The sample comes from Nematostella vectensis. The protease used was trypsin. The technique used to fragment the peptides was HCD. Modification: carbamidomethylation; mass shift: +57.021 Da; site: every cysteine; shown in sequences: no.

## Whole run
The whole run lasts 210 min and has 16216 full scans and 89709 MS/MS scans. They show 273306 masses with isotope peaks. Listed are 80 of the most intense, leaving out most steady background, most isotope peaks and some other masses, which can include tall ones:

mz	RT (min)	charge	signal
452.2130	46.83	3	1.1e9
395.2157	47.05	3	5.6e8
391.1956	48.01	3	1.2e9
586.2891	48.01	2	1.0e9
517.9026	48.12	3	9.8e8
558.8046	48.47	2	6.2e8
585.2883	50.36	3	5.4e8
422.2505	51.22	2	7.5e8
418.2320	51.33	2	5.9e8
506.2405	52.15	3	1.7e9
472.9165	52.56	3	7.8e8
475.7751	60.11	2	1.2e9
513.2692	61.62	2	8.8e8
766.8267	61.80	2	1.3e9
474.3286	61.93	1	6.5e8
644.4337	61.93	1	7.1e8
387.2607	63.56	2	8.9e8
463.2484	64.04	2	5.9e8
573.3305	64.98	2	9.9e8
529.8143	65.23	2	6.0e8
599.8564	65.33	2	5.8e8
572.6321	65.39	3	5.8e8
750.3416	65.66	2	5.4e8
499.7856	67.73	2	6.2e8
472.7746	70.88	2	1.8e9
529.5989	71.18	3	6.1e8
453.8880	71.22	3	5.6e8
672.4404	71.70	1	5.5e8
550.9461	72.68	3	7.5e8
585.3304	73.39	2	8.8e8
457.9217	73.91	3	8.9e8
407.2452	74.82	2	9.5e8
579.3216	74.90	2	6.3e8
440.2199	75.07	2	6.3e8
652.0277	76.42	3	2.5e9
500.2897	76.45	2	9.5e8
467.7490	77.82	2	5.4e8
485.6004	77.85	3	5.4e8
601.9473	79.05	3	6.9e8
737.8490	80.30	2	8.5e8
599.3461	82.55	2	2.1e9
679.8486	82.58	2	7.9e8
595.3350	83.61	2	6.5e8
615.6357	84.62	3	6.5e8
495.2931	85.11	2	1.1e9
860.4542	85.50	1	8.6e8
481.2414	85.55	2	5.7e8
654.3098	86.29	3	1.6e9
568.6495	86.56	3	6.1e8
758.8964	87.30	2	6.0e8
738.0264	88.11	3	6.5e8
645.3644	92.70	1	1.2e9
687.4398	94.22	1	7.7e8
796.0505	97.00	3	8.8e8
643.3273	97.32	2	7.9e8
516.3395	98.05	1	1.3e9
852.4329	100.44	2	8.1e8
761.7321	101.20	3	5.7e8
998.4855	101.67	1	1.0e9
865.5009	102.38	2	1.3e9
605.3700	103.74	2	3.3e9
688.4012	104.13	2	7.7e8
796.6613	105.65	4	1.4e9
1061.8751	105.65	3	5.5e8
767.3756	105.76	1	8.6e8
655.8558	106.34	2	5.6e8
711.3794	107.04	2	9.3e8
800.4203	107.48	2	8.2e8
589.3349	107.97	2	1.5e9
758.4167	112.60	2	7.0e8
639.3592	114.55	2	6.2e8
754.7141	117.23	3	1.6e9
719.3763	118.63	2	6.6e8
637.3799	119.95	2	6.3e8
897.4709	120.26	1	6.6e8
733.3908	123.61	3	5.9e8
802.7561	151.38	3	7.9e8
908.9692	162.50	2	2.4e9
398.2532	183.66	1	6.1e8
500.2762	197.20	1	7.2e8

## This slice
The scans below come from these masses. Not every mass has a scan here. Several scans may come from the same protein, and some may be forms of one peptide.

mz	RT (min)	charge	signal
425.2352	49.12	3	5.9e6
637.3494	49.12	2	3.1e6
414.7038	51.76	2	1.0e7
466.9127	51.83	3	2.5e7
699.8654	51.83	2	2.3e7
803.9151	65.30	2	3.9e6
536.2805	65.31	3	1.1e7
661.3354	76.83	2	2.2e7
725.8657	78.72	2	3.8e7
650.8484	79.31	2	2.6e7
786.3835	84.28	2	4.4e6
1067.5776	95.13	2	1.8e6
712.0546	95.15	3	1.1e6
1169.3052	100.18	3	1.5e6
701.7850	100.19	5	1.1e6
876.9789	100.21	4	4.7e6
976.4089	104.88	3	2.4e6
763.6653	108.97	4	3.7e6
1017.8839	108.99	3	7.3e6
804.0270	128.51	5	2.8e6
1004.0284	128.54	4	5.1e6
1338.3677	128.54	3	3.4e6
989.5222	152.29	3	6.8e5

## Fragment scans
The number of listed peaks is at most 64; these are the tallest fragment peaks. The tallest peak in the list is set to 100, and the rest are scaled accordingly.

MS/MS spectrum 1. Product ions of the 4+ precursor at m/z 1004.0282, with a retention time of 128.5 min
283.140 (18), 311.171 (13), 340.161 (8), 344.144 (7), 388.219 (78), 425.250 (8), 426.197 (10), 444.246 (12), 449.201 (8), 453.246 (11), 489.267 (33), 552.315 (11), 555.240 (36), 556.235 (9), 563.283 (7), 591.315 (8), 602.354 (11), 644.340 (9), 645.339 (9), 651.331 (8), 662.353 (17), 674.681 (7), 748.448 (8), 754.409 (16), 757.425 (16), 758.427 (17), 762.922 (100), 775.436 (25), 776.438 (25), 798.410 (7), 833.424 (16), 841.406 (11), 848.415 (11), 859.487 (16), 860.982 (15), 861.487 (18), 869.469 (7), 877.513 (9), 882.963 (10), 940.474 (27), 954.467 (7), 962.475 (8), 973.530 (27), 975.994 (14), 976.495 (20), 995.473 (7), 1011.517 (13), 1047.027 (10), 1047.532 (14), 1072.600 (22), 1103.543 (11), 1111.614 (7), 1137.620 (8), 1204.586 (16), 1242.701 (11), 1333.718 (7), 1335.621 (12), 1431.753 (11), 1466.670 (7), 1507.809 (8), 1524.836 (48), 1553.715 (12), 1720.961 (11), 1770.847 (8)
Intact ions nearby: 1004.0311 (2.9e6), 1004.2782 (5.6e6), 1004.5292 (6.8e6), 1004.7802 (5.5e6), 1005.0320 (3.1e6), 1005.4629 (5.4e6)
Proposed sequence: NPVDEPPVNKELVYAVDAAAAEPVPGQGLVNGSLLTPSGK (very strong, 99%)
Source protein: Calponin-homology (CH) domain-containing protein (NEMVEDRAFT_v1g239614, A7RNL3)
Peak identities: 388.219 y4 | 489.267 y5 | 602.354 y6 | 859.487 y9 | 973.530 y10 | 1072.600 y11 | 1242.701 y13 | 1524.836 y16 | 762.922 y16^2+ | 1720.961 y18 | 860.982 y18^2+ | 311.171 b3 | 426.197 b4 | 555.240 b5 | 848.415 b8 | 1431.753 b13 | 833.424 b15^2+ | 882.963 b16^2+ | 940.474 b17^2+ | 975.994 b18^2+ | 1011.517 b19^2+ | 1047.027 b20^2+ | 1507.809 y16-17 | 754.409 y16-17^2+ | 283.140 PGQ internal | 340.161 PGQG internal | 344.144 VDE internal | 449.201 YAVD internal | 453.246 PGQGL internal | 552.315 PGQGLV internal | 861.487 y18^2+ M+1 | 976.495 b18^2+ M+1 | 1047.532 b20^2+ M+1

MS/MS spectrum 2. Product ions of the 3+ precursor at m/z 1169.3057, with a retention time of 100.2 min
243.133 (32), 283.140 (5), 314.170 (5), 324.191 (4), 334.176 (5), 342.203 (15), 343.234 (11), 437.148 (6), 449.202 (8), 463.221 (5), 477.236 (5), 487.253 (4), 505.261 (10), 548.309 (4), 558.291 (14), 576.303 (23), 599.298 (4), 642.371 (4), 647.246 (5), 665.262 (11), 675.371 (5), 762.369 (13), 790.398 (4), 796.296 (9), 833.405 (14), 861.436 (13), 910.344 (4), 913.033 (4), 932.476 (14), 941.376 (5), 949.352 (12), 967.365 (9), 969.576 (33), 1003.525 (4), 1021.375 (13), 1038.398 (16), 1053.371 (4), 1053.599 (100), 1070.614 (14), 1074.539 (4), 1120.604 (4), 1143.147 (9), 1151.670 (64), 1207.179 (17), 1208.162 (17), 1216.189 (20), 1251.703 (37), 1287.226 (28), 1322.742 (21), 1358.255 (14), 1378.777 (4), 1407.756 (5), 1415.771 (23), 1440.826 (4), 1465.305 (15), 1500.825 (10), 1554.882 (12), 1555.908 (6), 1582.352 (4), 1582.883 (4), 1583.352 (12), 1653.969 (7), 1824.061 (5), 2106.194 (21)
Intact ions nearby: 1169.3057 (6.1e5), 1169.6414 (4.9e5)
Proposed sequence: ELVYAVDAAAAEPVPGQGLVNGSLLTPSGKKEPVK selected as M+1 (very strong, 99%)
Source protein: Calponin-homology (CH) domain-containing protein (NEMVEDRAFT_v1g239614, A7RNL3)
Peak identities: 343.234 y3 | 969.576 y9 | 1070.614 y10 | 1440.826 y14 | 1554.882 y15 | 1653.969 y16 | 1824.061 y18 | 2106.194 y21 | 1053.599 y21^2+ | 1151.670 y23^2+ | 1216.189 y24^2+ | 1251.703 y25^2+ | 1287.226 y26^2+ | 1322.742 y27^2+ | 1358.255 y28^2+ | 1415.771 y29^2+ | 1465.305 y30^2+ | 1500.825 y31^2+ | 1582.352 y32^2+ | 243.133 b2 | 342.203 b3 | 505.261 b4 | 576.303 b5 | 675.371 b6 | 790.398 b7 | 861.436 b8 | 932.476 b9 | 1003.525 b10 | 1074.539 b11 | 1143.147 y23-17^2+ | 1207.179 y24-18^2+ | 324.191 b3-18 | 487.253 b4-18 | 558.291 b5-18 | 548.309 a5 | 283.140 PGQ internal | 334.176 VYA internal | 449.202 YAVD internal

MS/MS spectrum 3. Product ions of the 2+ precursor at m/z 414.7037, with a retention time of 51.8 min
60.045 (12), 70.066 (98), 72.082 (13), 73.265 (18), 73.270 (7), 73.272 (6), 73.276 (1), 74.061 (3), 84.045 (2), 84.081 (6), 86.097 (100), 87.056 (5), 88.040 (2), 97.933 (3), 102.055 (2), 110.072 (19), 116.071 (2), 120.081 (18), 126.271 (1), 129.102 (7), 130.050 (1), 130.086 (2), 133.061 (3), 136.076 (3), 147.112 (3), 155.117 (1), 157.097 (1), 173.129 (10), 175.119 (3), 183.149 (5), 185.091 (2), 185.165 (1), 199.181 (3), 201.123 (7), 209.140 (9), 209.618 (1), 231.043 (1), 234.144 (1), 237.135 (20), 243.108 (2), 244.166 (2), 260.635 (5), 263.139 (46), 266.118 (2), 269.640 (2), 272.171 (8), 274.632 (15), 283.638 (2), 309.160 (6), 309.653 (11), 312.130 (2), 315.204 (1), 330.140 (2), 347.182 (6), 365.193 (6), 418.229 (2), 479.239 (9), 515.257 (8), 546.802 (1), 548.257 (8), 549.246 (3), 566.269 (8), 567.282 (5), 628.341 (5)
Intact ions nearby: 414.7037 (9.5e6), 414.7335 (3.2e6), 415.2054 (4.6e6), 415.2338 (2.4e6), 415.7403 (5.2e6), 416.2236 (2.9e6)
Proposed sequence: HVQNSPF (moderate, 70%)
Source protein: Calponin-homology (CH) domain-containing protein (NEMVEDRAFT_v1g239614, A7RNL3), if the peptide is right
Peak identities: 263.139 y2 | 237.135 b2 | 365.193 b3 | 479.239 b4 | 566.269 b5 | 283.638 b5^2+ | 347.182 b3-18 | 548.257 b5-18 | 549.246 b5-17 | 274.632 b5-18^2+ | 209.140 a2 | 157.097 SP-28 internal | 185.091 SP internal | 243.108 QN internal | 312.130 QNS-18 internal | 330.140 QNS internal | 60.045 imm S | 70.066 imm P | 72.082 imm V | 84.045 imm Q-17 | 87.056 imm N | 110.072 imm H | 120.081 imm F

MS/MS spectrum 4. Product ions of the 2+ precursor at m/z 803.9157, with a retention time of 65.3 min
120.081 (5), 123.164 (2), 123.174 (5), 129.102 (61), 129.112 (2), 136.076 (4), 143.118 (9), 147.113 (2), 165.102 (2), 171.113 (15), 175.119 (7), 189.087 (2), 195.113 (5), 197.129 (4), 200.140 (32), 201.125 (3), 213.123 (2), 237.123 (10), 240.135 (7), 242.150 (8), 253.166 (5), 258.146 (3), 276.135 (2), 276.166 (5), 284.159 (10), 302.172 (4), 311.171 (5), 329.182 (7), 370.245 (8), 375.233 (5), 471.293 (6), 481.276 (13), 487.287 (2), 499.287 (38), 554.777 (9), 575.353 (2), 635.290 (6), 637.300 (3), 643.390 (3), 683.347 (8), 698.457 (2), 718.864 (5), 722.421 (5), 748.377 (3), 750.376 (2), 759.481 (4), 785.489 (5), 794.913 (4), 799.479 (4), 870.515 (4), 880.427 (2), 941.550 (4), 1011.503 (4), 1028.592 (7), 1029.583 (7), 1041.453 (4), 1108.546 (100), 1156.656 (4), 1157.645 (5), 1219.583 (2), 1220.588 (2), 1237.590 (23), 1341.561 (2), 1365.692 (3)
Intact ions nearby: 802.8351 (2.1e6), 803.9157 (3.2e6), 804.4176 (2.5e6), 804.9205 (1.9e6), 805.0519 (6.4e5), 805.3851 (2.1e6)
Proposed sequence: GLAKEPCEFTVVTR (very strong, 99%)
Source protein: Calponin-homology (CH) domain-containing protein (NEMVEDRAFT_v1g239614, A7RNL3)
Peak identities: 175.119 y1 | 276.166 y2 | 375.233 y3 | 575.353 y5 | 722.421 y6 | 1011.503 y8 | 1108.546 y9 | 554.777 y9^2+ | 1237.590 y10 | 1365.692 y11 | 683.347 y11^2+ | 718.864 y12^2+ | 171.113 b2 | 242.150 b3 | 370.245 b4 | 499.287 b5 | 1219.583 y10-18 | 481.276 b5-18 | 143.118 a2 | 471.293 a5 | 794.913 parent-18^2+ | 200.140 AK internal | 201.125 TV internal | 240.135 KE-18 internal | 258.146 KE internal | 311.171 AKE-18 internal | 329.182 AKE internal | 120.081 imm F | 129.112 imm R | 1220.588 y10-18 M+1

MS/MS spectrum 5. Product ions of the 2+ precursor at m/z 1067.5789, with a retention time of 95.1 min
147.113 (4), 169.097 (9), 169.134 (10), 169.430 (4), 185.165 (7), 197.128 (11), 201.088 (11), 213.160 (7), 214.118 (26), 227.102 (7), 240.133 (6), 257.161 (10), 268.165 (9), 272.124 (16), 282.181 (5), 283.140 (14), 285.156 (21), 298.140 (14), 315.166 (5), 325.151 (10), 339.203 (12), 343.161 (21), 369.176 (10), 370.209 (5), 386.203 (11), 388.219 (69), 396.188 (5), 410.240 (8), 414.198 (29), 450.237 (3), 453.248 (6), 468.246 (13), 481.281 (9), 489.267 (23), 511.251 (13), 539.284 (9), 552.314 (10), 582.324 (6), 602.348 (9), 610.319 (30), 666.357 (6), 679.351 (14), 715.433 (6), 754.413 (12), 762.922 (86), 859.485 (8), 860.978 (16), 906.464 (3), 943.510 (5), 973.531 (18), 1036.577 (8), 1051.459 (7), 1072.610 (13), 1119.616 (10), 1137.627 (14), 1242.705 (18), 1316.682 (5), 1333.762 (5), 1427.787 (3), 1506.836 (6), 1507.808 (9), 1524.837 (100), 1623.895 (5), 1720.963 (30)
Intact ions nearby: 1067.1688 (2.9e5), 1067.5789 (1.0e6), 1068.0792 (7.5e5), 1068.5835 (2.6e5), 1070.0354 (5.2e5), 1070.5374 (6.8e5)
Against scan 1, this peptide measures about 1878.94 Da lighter. Recurring here: scan 1's y9, y10, y11, y13, y16, y16^2+, y18 and y18^2+.
Proposed sequence: AAAAEPVPGQGLVNGSLLTPSGK (very strong, 99%)
Source protein: Calponin-homology (CH) domain-containing protein (NEMVEDRAFT_v1g239614, A7RNL3)
Peak identities: 147.113 y1 | 388.219 y4 | 489.267 y5 | 602.348 y6 | 715.433 y7 | 859.485 y9 | 973.531 y10 | 1072.610 y11 | 1242.705 y13 | 1427.787 y15 | 1524.837 y16 | 762.922 y16^2+ | 1623.895 y17 | 1720.963 y18 | 860.978 y18^2+ | 214.118 b3 | 285.156 b4 | 414.198 b5 | 511.251 b6 | 610.319 b7 | 370.209 y4-18 | 1506.836 y16-18 | 1507.808 y16-17 | 754.413 y16-17^2+ | 396.188 b5-18 | 257.161 a4 | 386.203 a5 | 582.324 a7 | 169.134 PV-28 internal | 185.165 LV-28 internal | 197.128 PV internal | 201.088 AE internal | 213.160 LV internal | 227.102 EP internal | 272.124 AAE internal | 283.140 PGQ internal | 298.140 AEP internal | 343.161 AAAE internal | 369.176 AAEP internal | 453.248 PGQGL internal | 552.314 PGQGLV internal

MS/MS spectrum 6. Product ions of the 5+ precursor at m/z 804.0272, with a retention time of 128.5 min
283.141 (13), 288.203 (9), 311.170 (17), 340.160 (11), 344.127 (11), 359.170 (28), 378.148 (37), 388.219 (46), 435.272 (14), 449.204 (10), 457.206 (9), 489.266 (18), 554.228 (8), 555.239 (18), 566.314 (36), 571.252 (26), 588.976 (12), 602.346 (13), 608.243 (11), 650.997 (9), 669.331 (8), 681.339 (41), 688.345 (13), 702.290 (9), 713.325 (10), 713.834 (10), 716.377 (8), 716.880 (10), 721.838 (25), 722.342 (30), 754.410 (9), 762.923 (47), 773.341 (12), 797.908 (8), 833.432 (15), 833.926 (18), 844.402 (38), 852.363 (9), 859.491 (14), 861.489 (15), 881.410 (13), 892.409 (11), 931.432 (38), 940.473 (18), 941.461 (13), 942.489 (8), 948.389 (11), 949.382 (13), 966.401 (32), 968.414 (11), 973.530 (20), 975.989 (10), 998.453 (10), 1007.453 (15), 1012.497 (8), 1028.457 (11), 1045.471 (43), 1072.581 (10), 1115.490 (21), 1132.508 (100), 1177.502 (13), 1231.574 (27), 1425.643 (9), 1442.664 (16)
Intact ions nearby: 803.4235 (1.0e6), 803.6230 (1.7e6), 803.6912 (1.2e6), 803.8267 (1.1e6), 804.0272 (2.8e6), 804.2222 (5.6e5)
Proposed sequence: NPVDEPPVNKELVYAVDAAAAEPVPGQGLVNGSLLTPSGK selected as M+3 (strong, 90%)
Source protein: Calponin-homology (CH) domain-containing protein (NEMVEDRAFT_v1g239614, A7RNL3)
Peak identities: 388.219 y4 | 489.266 y5 | 602.346 y6 | 859.491 y9 | 973.530 y10 | 762.923 y16^2+ | 311.170 b3 | 555.239 b5 | 716.377 b13^2+ | 797.908 b14^2+ | 833.432 b15^2+ | 940.473 b17^2+ | 975.989 b18^2+ | 754.410 y16-17^2+ | 283.141 PGQ internal | 340.160 PGQG internal | 449.204 YAVD internal | 716.880 b13^2+ M+1

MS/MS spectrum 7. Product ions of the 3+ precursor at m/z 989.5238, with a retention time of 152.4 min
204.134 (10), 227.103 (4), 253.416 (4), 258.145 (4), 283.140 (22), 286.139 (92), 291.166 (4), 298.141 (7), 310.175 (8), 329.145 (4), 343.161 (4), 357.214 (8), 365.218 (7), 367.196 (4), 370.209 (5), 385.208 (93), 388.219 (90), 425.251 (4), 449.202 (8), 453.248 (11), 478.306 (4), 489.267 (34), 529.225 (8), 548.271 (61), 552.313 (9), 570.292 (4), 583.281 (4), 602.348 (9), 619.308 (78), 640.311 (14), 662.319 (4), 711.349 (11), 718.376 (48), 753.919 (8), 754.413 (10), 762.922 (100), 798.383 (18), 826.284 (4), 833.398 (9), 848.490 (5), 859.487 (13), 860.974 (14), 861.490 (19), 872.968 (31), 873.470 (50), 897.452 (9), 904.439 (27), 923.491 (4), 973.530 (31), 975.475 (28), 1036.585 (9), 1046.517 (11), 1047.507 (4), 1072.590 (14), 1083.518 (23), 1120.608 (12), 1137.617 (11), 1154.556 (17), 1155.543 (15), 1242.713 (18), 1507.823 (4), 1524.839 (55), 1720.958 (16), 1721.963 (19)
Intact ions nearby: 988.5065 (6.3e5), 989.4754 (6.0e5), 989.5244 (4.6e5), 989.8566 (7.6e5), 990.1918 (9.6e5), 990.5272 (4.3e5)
Against scan 5, the neutral mass is about 832.41 Da heavier. Shared peaks include that scan's y6, y9, y10, y11, y13, y16, y16^2+ and y18. Moved by the same mass: scan 5's b3 to 1046.517 (b10 here).
Proposed sequence: (+43.01)-ELVYAVDAAAAEPVPGQGLVNGSLLTPSGK (strong, 90%)
Source protein: Calponin-homology (CH) domain-containing protein (NEMVEDRAFT_v1g239614, A7RNL3)
Peak identities: 204.134 y2 | 291.166 y3 | 388.219 y4 | 489.267 y5 | 602.348 y6 | 859.487 y9 | 973.530 y10 | 1072.590 y11 | 1242.713 y13 | 1524.839 y16 | 762.922 y16^2+ | 1720.958 y18 | 286.139 b2 | 385.208 b3 | 548.271 b4 | 619.308 b5 | 718.376 b6 | 833.398 b7 | 904.439 b8 | 975.475 b9 | 1046.517 b10 | 370.209 y4-18 | 1507.823 y16-17 | 753.919 y16-18^2+ | 754.413 y16-17^2+ | 367.196 b3-18 | 258.145 a2 | 357.214 a3 | 227.103 EP internal | 283.140 PGQ internal | 298.141 AEP internal | 329.145 DAAA internal | 343.161 AAAE internal | 449.202 YAVD internal | 453.248 PGQGL internal | 552.313 PGQGLV internal | 1721.963 y18 M+1

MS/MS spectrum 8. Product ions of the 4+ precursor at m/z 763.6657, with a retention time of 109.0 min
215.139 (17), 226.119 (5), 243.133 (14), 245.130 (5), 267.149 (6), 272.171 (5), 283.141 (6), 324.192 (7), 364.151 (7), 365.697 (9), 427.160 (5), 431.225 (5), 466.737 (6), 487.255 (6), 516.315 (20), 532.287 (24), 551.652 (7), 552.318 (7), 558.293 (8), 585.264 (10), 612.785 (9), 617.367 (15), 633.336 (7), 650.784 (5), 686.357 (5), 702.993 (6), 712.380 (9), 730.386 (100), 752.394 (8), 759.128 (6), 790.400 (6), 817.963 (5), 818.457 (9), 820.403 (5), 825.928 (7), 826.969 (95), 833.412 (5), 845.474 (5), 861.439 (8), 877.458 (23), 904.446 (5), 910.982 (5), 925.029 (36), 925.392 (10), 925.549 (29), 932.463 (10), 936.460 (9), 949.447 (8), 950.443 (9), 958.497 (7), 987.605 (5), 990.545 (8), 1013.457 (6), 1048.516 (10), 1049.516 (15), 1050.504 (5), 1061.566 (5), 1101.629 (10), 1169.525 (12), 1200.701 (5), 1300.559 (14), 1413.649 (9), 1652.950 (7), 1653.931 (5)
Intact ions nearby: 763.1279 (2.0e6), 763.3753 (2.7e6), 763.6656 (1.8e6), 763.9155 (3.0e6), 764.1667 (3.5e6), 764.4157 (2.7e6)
Proposed sequence: ELVYAVDAAAAEPVPGQGLVNGSLLTPSGKK (strong, 90%)
Source protein: Calponin-homology (CH) domain-containing protein (NEMVEDRAFT_v1g239614, A7RNL3)
Peak identities: 516.315 y5 | 617.367 y6 | 1101.629 y11 | 1200.701 y12 | 1652.950 y17 | 826.969 y17^2+ | 551.652 y17^3+ | 925.029 y19^2+ | 243.133 b2 | 790.400 b7 | 861.439 b8 | 932.463 b9 | 817.963 y17-18^2+ | 818.457 y17-17^2+ | 324.192 b3-18 | 487.255 b4-18 | 558.293 b5-18 | 215.139 a2 | 283.141 PGQ internal | 552.318 PGQGLV internal

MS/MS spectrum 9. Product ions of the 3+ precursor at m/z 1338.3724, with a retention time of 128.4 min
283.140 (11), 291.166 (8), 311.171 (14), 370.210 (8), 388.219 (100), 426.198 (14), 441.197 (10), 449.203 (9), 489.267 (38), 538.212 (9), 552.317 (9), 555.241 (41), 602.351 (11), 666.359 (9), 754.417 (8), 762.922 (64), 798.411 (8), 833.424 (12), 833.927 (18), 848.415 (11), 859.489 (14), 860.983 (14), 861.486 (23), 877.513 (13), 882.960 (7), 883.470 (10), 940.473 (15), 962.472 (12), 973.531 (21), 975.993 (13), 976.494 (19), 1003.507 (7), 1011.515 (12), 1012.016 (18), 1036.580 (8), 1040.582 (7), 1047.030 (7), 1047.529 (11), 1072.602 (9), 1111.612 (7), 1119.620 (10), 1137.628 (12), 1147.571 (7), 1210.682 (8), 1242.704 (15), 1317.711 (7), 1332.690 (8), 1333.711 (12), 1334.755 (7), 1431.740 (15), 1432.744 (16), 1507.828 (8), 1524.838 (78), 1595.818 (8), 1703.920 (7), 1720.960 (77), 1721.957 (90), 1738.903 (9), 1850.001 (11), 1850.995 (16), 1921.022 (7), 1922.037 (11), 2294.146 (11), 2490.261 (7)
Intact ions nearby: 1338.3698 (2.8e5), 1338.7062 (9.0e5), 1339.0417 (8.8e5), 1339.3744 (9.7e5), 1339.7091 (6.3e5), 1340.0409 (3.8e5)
The same neutral mass as scan 1, at another charge and at about the same time. Recurring here: that scan's y9, y10, y11, y13, y16, y16^2+, y18 and y18^2+.
Proposed sequence: NPVDEPPVNKELVYAVDAAAAEPVPGQGLVNGSLLTPSGK (very strong, 99%)
Source protein: Calponin-homology (CH) domain-containing protein (NEMVEDRAFT_v1g239614, A7RNL3)
Peak identities: 291.166 y3 | 388.219 y4 | 489.267 y5 | 602.351 y6 | 859.489 y9 | 973.531 y10 | 1072.602 y11 | 1242.704 y13 | 1524.838 y16 | 762.922 y16^2+ | 1720.960 y18 | 860.983 y18^2+ | 1850.001 y19 | 1921.022 y20 | 311.171 b3 | 426.198 b4 | 555.241 b5 | 848.415 b8 | 1332.690 b12 | 1431.740 b13 | 833.424 b15^2+ | 882.960 b16^2+ | 940.473 b17^2+ | 975.993 b18^2+ | 1011.515 b19^2+ | 1047.030 b20^2+ | 370.210 y4-18 | 1703.920 y18-17 | 538.212 b5-17 | 283.140 PGQ internal | 441.197 PVDE internal | 449.203 YAVD internal | 552.317 PGQGLV internal | 833.927 b15^2+ M+1 | 861.486 y18^2+ M+1 | 976.494 b18^2+ M+1 | 1012.016 b19^2+ M+1 | 1047.529 b20^2+ M+1 | 1432.744 b13 M+1 | 1721.957 y18 M+1 | 1850.995 y19 M+1 | 1922.037 y20 M+1

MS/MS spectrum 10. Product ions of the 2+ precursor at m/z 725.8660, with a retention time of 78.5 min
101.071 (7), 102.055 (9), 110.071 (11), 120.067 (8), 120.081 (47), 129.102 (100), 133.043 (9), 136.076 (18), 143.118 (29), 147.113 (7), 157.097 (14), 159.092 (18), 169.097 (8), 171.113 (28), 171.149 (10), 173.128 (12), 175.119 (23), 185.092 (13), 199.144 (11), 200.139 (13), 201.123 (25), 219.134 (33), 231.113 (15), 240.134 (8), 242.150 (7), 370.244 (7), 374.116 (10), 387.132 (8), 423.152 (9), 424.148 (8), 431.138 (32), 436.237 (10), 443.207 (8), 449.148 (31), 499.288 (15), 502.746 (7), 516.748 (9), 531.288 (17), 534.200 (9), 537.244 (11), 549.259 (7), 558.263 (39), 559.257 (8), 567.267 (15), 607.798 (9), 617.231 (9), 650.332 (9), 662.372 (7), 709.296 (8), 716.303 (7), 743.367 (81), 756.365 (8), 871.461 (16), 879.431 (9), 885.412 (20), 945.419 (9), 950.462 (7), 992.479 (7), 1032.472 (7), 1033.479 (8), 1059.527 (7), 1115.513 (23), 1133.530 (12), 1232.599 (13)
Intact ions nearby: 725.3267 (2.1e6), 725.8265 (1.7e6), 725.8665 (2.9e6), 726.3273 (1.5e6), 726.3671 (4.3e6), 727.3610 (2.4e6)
Relative to scan 4, the neutral mass is about 156.10 Da lighter. Recurring here: scan 4's b2, b3, b4 and b5. Moved by the same mass: that scan's y2 to 120.067 (y1 here), y3 to 219.134 (y2 here).
Proposed sequence: GLAKEPCEFTVVT (very strong, 99%)
Source protein: Calponin-homology (CH) domain-containing protein (NEMVEDRAFT_v1g239614, A7RNL3)
Peak identities: 120.067 y1 | 219.134 y2 | 171.113 b2 | 242.150 b3 | 370.244 b4 | 499.288 b5 | 756.365 b7 | 885.412 b8 | 443.207 b8^2+ | 1032.472 b9 | 516.748 b9^2+ | 1133.530 b10 | 567.267 b10^2+ | 1232.599 b11 | 102.055 y1-18 | 201.123 y2-18 | 1115.513 b10-18 | 558.263 b10-18^2+ | 607.798 b11-18^2+ | 143.118 a2 | 387.132 EPC internal | 534.200 PCEF internal | 120.081 imm F | 133.043 imm C(cam) | 1033.479 b9 M+1

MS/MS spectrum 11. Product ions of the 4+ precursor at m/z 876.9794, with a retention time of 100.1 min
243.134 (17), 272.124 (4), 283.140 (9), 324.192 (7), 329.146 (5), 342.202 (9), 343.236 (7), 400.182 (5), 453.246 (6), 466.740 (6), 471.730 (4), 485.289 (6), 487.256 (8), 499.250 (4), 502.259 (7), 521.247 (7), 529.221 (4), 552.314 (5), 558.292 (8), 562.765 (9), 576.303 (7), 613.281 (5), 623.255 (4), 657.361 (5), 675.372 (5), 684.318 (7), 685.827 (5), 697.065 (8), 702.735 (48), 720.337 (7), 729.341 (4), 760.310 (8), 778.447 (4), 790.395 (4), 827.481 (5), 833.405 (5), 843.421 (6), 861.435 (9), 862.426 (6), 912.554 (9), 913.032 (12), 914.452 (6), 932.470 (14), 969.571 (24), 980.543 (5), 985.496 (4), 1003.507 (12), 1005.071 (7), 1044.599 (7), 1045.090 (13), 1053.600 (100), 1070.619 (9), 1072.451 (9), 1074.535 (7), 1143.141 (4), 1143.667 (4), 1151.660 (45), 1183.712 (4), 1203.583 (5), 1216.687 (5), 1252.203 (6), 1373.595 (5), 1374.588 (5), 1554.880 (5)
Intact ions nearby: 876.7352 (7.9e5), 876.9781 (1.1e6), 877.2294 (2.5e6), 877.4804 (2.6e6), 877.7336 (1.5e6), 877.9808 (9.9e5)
Compared with scan 8, this peptide measures about 453.25 Da heavier. Recurring here: scan 8's b2, b7, b8 and b9. Moved by the same mass, divided by the ion's charge: scan 8's y5 to 969.571 (y9 here), y6 to 1070.619 (y10 here), y11 to 1554.880 (y15 here), y17^2+ to 1053.600 (y21^2+ here), y17^3+ to 702.735 (y21^3+ here).
Proposed sequence: ELVYAVDAAAAEPVPGQGLVNGSLLTPSGKKEPVK (very strong, 99%)
Source protein: Calponin-homology (CH) domain-containing protein (NEMVEDRAFT_v1g239614, A7RNL3)
Peak identities: 343.236 y3 | 969.571 y9 | 485.289 y9^2+ | 1070.619 y10 | 1183.712 y11 | 1554.880 y15 | 827.481 y16^2+ | 1005.071 y20^2+ | 1053.600 y21^2+ | 702.735 y21^3+ | 1151.660 y23^2+ | 243.134 b2 | 342.202 b3 | 576.303 b5 | 675.372 b6 | 790.395 b7 | 861.435 b8 | 932.470 b9 | 1003.507 b10 | 1203.583 b12 | 1044.599 y21-18^2+ | 1045.090 y21-17^2+ | 1143.141 y23-17^2+ | 324.192 b3-18 | 487.256 b4-18 | 558.292 b5-18 | 657.361 b6-18 | 843.421 b8-18 | 914.452 b9-18 | 985.496 b10-18 | 272.124 AAE internal | 283.140 PGQ internal | 329.146 DAAA internal | 453.246 PGQGL internal | 552.314 PGQGLV internal

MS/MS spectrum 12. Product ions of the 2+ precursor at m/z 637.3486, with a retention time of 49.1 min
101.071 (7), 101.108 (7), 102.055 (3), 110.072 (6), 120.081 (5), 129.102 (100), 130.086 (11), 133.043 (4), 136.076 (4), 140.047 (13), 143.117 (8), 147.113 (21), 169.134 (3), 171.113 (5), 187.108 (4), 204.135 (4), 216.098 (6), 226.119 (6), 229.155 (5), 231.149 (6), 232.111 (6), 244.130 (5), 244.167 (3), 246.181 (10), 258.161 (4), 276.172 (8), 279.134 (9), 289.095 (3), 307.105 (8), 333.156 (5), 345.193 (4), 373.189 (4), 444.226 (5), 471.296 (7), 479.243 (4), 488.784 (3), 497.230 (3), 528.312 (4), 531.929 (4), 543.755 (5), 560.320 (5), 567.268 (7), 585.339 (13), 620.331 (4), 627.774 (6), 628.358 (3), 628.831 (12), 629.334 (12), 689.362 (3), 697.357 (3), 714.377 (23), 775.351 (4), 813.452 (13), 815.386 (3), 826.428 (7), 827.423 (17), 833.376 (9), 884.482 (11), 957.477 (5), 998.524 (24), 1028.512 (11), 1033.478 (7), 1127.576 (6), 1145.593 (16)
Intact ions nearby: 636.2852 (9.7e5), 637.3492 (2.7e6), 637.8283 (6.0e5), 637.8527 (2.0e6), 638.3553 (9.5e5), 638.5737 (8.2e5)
Proposed sequence: KFNAVEGGPGAVK (very strong, 99%)
Source protein: Calponin-homology (CH) domain-containing protein (NEMVEDRAFT_v1g239614, A7RNL3)
Peak identities: 147.113 y1 | 246.181 y2 | 471.296 y5 | 528.312 y6 | 585.339 y7 | 714.377 y8 | 813.452 y9 | 884.482 y10 | 998.524 y11 | 1145.593 y12 | 276.172 b2 | 560.320 b5 | 689.362 b6 | 957.477 b10 | 479.243 b10^2+ | 1028.512 b11 | 1127.576 b12 | 129.102 y1-18 | 130.086 y1-17 | 229.155 y2-17 | 697.357 y8-17 | 258.161 b2-18 | 373.189 b3-17 | 444.226 b4-17 | 101.108 a1 | 628.831 parent-17^2+ | 143.117 AV-28 internal | 171.113 AV internal | 226.119 PGA internal | 333.156 FNA internal | 102.055 imm E | 120.081 imm F | 629.334 parent-17^2+ M+1

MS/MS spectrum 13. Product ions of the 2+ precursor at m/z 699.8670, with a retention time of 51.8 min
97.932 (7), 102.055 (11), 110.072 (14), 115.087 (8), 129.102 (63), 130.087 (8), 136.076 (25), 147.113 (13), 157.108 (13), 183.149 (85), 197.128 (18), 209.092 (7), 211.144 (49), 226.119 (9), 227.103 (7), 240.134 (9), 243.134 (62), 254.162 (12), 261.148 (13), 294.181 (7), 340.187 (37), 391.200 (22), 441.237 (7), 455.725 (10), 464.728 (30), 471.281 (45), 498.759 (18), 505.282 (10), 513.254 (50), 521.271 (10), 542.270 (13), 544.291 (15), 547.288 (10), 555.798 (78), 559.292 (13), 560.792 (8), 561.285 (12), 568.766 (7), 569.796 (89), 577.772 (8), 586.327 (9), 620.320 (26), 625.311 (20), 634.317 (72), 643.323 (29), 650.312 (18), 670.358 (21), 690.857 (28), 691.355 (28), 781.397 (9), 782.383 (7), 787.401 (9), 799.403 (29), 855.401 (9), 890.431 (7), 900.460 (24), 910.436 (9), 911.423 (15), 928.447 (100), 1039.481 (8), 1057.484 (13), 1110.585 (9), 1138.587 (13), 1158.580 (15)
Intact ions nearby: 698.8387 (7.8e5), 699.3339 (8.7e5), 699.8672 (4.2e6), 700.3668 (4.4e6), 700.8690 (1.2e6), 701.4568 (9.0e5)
Proposed sequence: RPSSNKEEPIEI (very strong, 99%)
Source protein: Calponin-homology (CH) domain-containing protein (NEMVEDRAFT_v1g239614, A7RNL3)
Peak identities: 261.148 y2 | 471.281 y4 | 254.162 b2 | 542.270 b5 | 670.358 b6 | 799.403 b7 | 928.447 b8 | 464.728 b8^2+ | 513.254 b9^2+ | 1138.587 b10 | 569.796 b10^2+ | 634.317 b11^2+ | 243.134 y2-18 | 781.397 b7-18 | 782.383 b7-17 | 391.200 b7-18^2+ | 910.436 b8-18 | 911.423 b8-17 | 455.725 b8-18^2+ | 560.792 b10-18^2+ | 561.285 b10-17^2+ | 625.311 b11-18^2+ | 900.460 a8 | 1110.585 a10 | 690.857 parent-18^2+ | 691.355 parent-17^2+ | 183.149 PI-28 internal | 209.092 EP-18 internal | 211.144 PI internal | 227.103 EP internal | 340.187 EPI internal | 102.055 imm E

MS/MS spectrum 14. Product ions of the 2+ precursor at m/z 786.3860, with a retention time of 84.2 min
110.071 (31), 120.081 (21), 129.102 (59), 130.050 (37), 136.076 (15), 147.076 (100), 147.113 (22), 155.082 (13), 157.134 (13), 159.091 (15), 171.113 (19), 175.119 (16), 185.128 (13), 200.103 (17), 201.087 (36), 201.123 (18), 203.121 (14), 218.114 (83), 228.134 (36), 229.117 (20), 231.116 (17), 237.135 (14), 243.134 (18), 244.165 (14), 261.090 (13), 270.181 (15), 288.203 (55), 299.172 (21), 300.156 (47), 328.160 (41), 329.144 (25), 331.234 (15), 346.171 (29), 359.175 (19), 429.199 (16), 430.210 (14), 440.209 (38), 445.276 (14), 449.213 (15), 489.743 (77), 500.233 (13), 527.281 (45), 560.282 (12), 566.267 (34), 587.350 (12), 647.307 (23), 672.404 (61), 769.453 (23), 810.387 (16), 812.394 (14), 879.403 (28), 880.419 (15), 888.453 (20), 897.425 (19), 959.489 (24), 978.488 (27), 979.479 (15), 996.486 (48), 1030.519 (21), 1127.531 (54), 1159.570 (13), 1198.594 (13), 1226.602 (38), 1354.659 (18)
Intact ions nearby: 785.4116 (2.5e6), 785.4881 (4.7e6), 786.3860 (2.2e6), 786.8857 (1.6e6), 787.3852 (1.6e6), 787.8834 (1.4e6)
Proposed sequence: HVQNSPFSVMVQAQ (very strong, 99%)
Source protein: Calponin-homology (CH) domain-containing protein (NEMVEDRAFT_v1g239614, A7RNL3)
Peak identities: 147.076 y1 | 218.114 y2 | 346.171 y3 | 237.135 b2 | 566.267 b5 | 810.387 b7 | 897.425 b8 | 449.213 b8^2+ | 996.486 b9 | 1127.531 b10 | 1226.602 b11 | 1354.659 b12 | 130.050 y1-17 | 200.103 y2-18 | 201.087 y2-17 | 328.160 y3-18 | 329.144 y3-17 | 879.403 b8-18 | 440.209 b8-18^2+ | 978.488 b9-18 | 489.743 b9-18^2+ | 203.121 VM-28 internal | 228.134 VQ internal | 231.116 VM internal | 299.172 VQA internal | 359.175 MVQ internal | 430.210 MVQA internal | 110.071 imm H | 120.081 imm F

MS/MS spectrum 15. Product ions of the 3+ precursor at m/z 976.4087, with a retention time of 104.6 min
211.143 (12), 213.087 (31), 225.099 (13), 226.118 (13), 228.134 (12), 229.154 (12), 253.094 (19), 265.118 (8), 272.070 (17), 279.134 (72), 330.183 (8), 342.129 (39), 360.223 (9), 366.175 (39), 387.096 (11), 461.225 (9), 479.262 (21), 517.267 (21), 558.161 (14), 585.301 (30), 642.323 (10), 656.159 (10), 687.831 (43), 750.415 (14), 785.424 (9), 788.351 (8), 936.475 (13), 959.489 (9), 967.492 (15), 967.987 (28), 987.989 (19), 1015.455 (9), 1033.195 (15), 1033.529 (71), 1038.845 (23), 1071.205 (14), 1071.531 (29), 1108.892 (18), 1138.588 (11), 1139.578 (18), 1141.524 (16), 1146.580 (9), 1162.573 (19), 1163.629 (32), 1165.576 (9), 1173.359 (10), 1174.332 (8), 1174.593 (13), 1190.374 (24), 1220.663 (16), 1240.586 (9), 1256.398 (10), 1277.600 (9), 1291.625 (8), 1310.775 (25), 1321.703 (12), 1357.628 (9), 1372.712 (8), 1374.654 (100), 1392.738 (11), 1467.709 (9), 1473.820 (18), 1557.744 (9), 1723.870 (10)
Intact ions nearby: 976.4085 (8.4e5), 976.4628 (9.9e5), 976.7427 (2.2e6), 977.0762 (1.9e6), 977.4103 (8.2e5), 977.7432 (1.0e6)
Proposed sequence: CQ(-17.03)DNGDGSCNVTYVPDEPGEYNINVK (very weak, 30%); CQDN(-17.03)GDGSCNVTYVPDEPGEYNINVK (very weak, 5%)
The fragments leave the site open.
Source protein: Calponin-homology (CH) domain-containing protein (NEMVEDRAFT_v1g239614, A7RNL3), if the peptide is right
Peak identities (first sequence): 360.223 y3 | 750.415 y6 | 936.475 y8 | 1033.529 y9 | 517.267 y9^2+ | 1162.573 y10 | 1277.600 y11 | 1374.654 y12 | 687.831 y12^2+ | 272.070 b2 | 387.096 b3 | 558.161 b5 | 1190.374 b11 | 229.154 y2-17 | 1357.628 y12-17 | 656.159 b6-17 | 1173.359 b11-17 | 342.129 PDE internal

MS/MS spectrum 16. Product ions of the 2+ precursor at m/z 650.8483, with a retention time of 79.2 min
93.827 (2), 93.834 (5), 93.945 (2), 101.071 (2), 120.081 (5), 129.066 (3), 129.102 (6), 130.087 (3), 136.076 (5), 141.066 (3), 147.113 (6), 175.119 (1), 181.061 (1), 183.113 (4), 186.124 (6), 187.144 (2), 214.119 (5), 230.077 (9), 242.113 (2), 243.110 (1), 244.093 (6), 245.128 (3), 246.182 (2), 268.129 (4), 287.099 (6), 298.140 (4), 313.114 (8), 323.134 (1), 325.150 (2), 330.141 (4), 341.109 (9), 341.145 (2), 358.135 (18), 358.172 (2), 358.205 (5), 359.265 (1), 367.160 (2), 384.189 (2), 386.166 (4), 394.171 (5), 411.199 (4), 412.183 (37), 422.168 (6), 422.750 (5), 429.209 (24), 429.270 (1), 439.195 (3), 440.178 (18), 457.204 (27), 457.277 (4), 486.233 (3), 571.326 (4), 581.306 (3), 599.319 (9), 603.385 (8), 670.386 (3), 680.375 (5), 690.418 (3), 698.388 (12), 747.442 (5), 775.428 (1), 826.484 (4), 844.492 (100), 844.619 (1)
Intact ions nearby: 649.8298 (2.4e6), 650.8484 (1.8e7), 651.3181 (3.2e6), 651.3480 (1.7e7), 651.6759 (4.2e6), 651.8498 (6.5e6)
Proposed sequence: AGDNVPGSPFLVK (very strong, 99%)
Source protein: Calponin-homology (CH) domain-containing protein (NEMVEDRAFT_v1g239614, A7RNL3)
Peak identities: 147.113 y1 | 246.182 y2 | 359.265 y3 | 603.385 y5 | 690.418 y6 | 747.442 y7 | 844.492 y8 | 422.750 y8^2+ | 129.066 b2 | 244.093 b3 | 358.135 b4 | 457.204 b5 | 129.102 y1-18 | 130.087 y1-17 | 826.484 y8-18 | 341.109 b4-17 | 439.195 b5-18 | 440.178 b5-17 | 101.071 a2 | 330.141 a4 | 429.209 a5 | 186.124 NV-28 internal | 214.119 NV internal | 230.077 DN internal | 242.113 PGS internal | 245.128 PF internal | 287.099 GDN internal | 386.166 GDNV internal | 486.233 PGSPF internal | 599.319 PGSPFL internal | 120.081 imm F

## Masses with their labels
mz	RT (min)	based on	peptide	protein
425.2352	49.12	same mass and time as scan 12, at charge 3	KFNAVEGGPGAVK	Calponin-homology (CH) domain-containing protein (A7RNL3)
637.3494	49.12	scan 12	KFNAVEGGPGAVK	Calponin-homology (CH) domain-containing protein (A7RNL3)
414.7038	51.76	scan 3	HVQNSPF (uncertain)	Calponin-homology (CH) domain-containing protein (A7RNL3), if the peptide is right
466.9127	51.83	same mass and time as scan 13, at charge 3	RPSSNKEEPIEI	Calponin-homology (CH) domain-containing protein (A7RNL3)
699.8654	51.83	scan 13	RPSSNKEEPIEI	Calponin-homology (CH) domain-containing protein (A7RNL3)
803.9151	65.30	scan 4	GLAKEPCEFTVVTR	Calponin-homology (CH) domain-containing protein (A7RNL3)
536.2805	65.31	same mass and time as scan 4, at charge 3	GLAKEPCEFTVVTR	Calponin-homology (CH) domain-containing protein (A7RNL3)
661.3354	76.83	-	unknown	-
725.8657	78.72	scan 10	GLAKEPCEFTVVT	Calponin-homology (CH) domain-containing protein (A7RNL3)
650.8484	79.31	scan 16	AGDNVPGSPFLVK	Calponin-homology (CH) domain-containing protein (A7RNL3)
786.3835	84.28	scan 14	HVQNSPFSVMVQAQ	Calponin-homology (CH) domain-containing protein (A7RNL3)
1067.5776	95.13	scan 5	AAAAEPVPGQGLVNGSLLTPSGK	Calponin-homology (CH) domain-containing protein (A7RNL3)
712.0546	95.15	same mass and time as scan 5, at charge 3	AAAAEPVPGQGLVNGSLLTPSGK	Calponin-homology (CH) domain-containing protein (A7RNL3)
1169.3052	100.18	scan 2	ELVYAVDAAAAEPVPGQGLVNGSLLTPSGKKEPVK selected as M+1	Calponin-homology (CH) domain-containing protein (A7RNL3)
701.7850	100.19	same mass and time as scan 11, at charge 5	ELVYAVDAAAAEPVPGQGLVNGSLLTPSGKKEPVK	Calponin-homology (CH) domain-containing protein (A7RNL3)
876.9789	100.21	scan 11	ELVYAVDAAAAEPVPGQGLVNGSLLTPSGKKEPVK	Calponin-homology (CH) domain-containing protein (A7RNL3)
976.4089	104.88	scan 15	CQ(-17.03)DNGDGSCNVTYVPDEPGEYNINVK (only a guess)	Calponin-homology (CH) domain-containing protein (A7RNL3), if the peptide is right
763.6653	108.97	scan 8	ELVYAVDAAAAEPVPGQGLVNGSLLTPSGKK	Calponin-homology (CH) domain-containing protein (A7RNL3)
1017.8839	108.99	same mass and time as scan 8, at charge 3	ELVYAVDAAAAEPVPGQGLVNGSLLTPSGKK	Calponin-homology (CH) domain-containing protein (A7RNL3)
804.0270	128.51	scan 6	NPVDEPPVNKELVYAVDAAAAEPVPGQGLVNGSLLTPSGK selected as M+3	Calponin-homology (CH) domain-containing protein (A7RNL3)
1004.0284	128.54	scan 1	NPVDEPPVNKELVYAVDAAAAEPVPGQGLVNGSLLTPSGK	Calponin-homology (CH) domain-containing protein (A7RNL3)
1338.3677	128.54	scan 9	NPVDEPPVNKELVYAVDAAAAEPVPGQGLVNGSLLTPSGK	Calponin-homology (CH) domain-containing protein (A7RNL3)
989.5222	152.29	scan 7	(+43.01)-ELVYAVDAAAAEPVPGQGLVNGSLLTPSGK	Calponin-homology (CH) domain-containing protein (A7RNL3)

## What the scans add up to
- Scans 1, 2, 4, 5, 6, 7, 8, 9, 10, 11, 12, 13, 14 and 16: 11 peptides of Calponin-homology (CH) domain-containing protein (NEMVEDRAFT_v1g239614, A7RNL3). These scans cover residues 1943-1955, 1971-2015, 2053-2065, 2074-2087, 2190-2201 and 2231-2244 of its 3367 residues. Scans 3 and 15 may belong here too.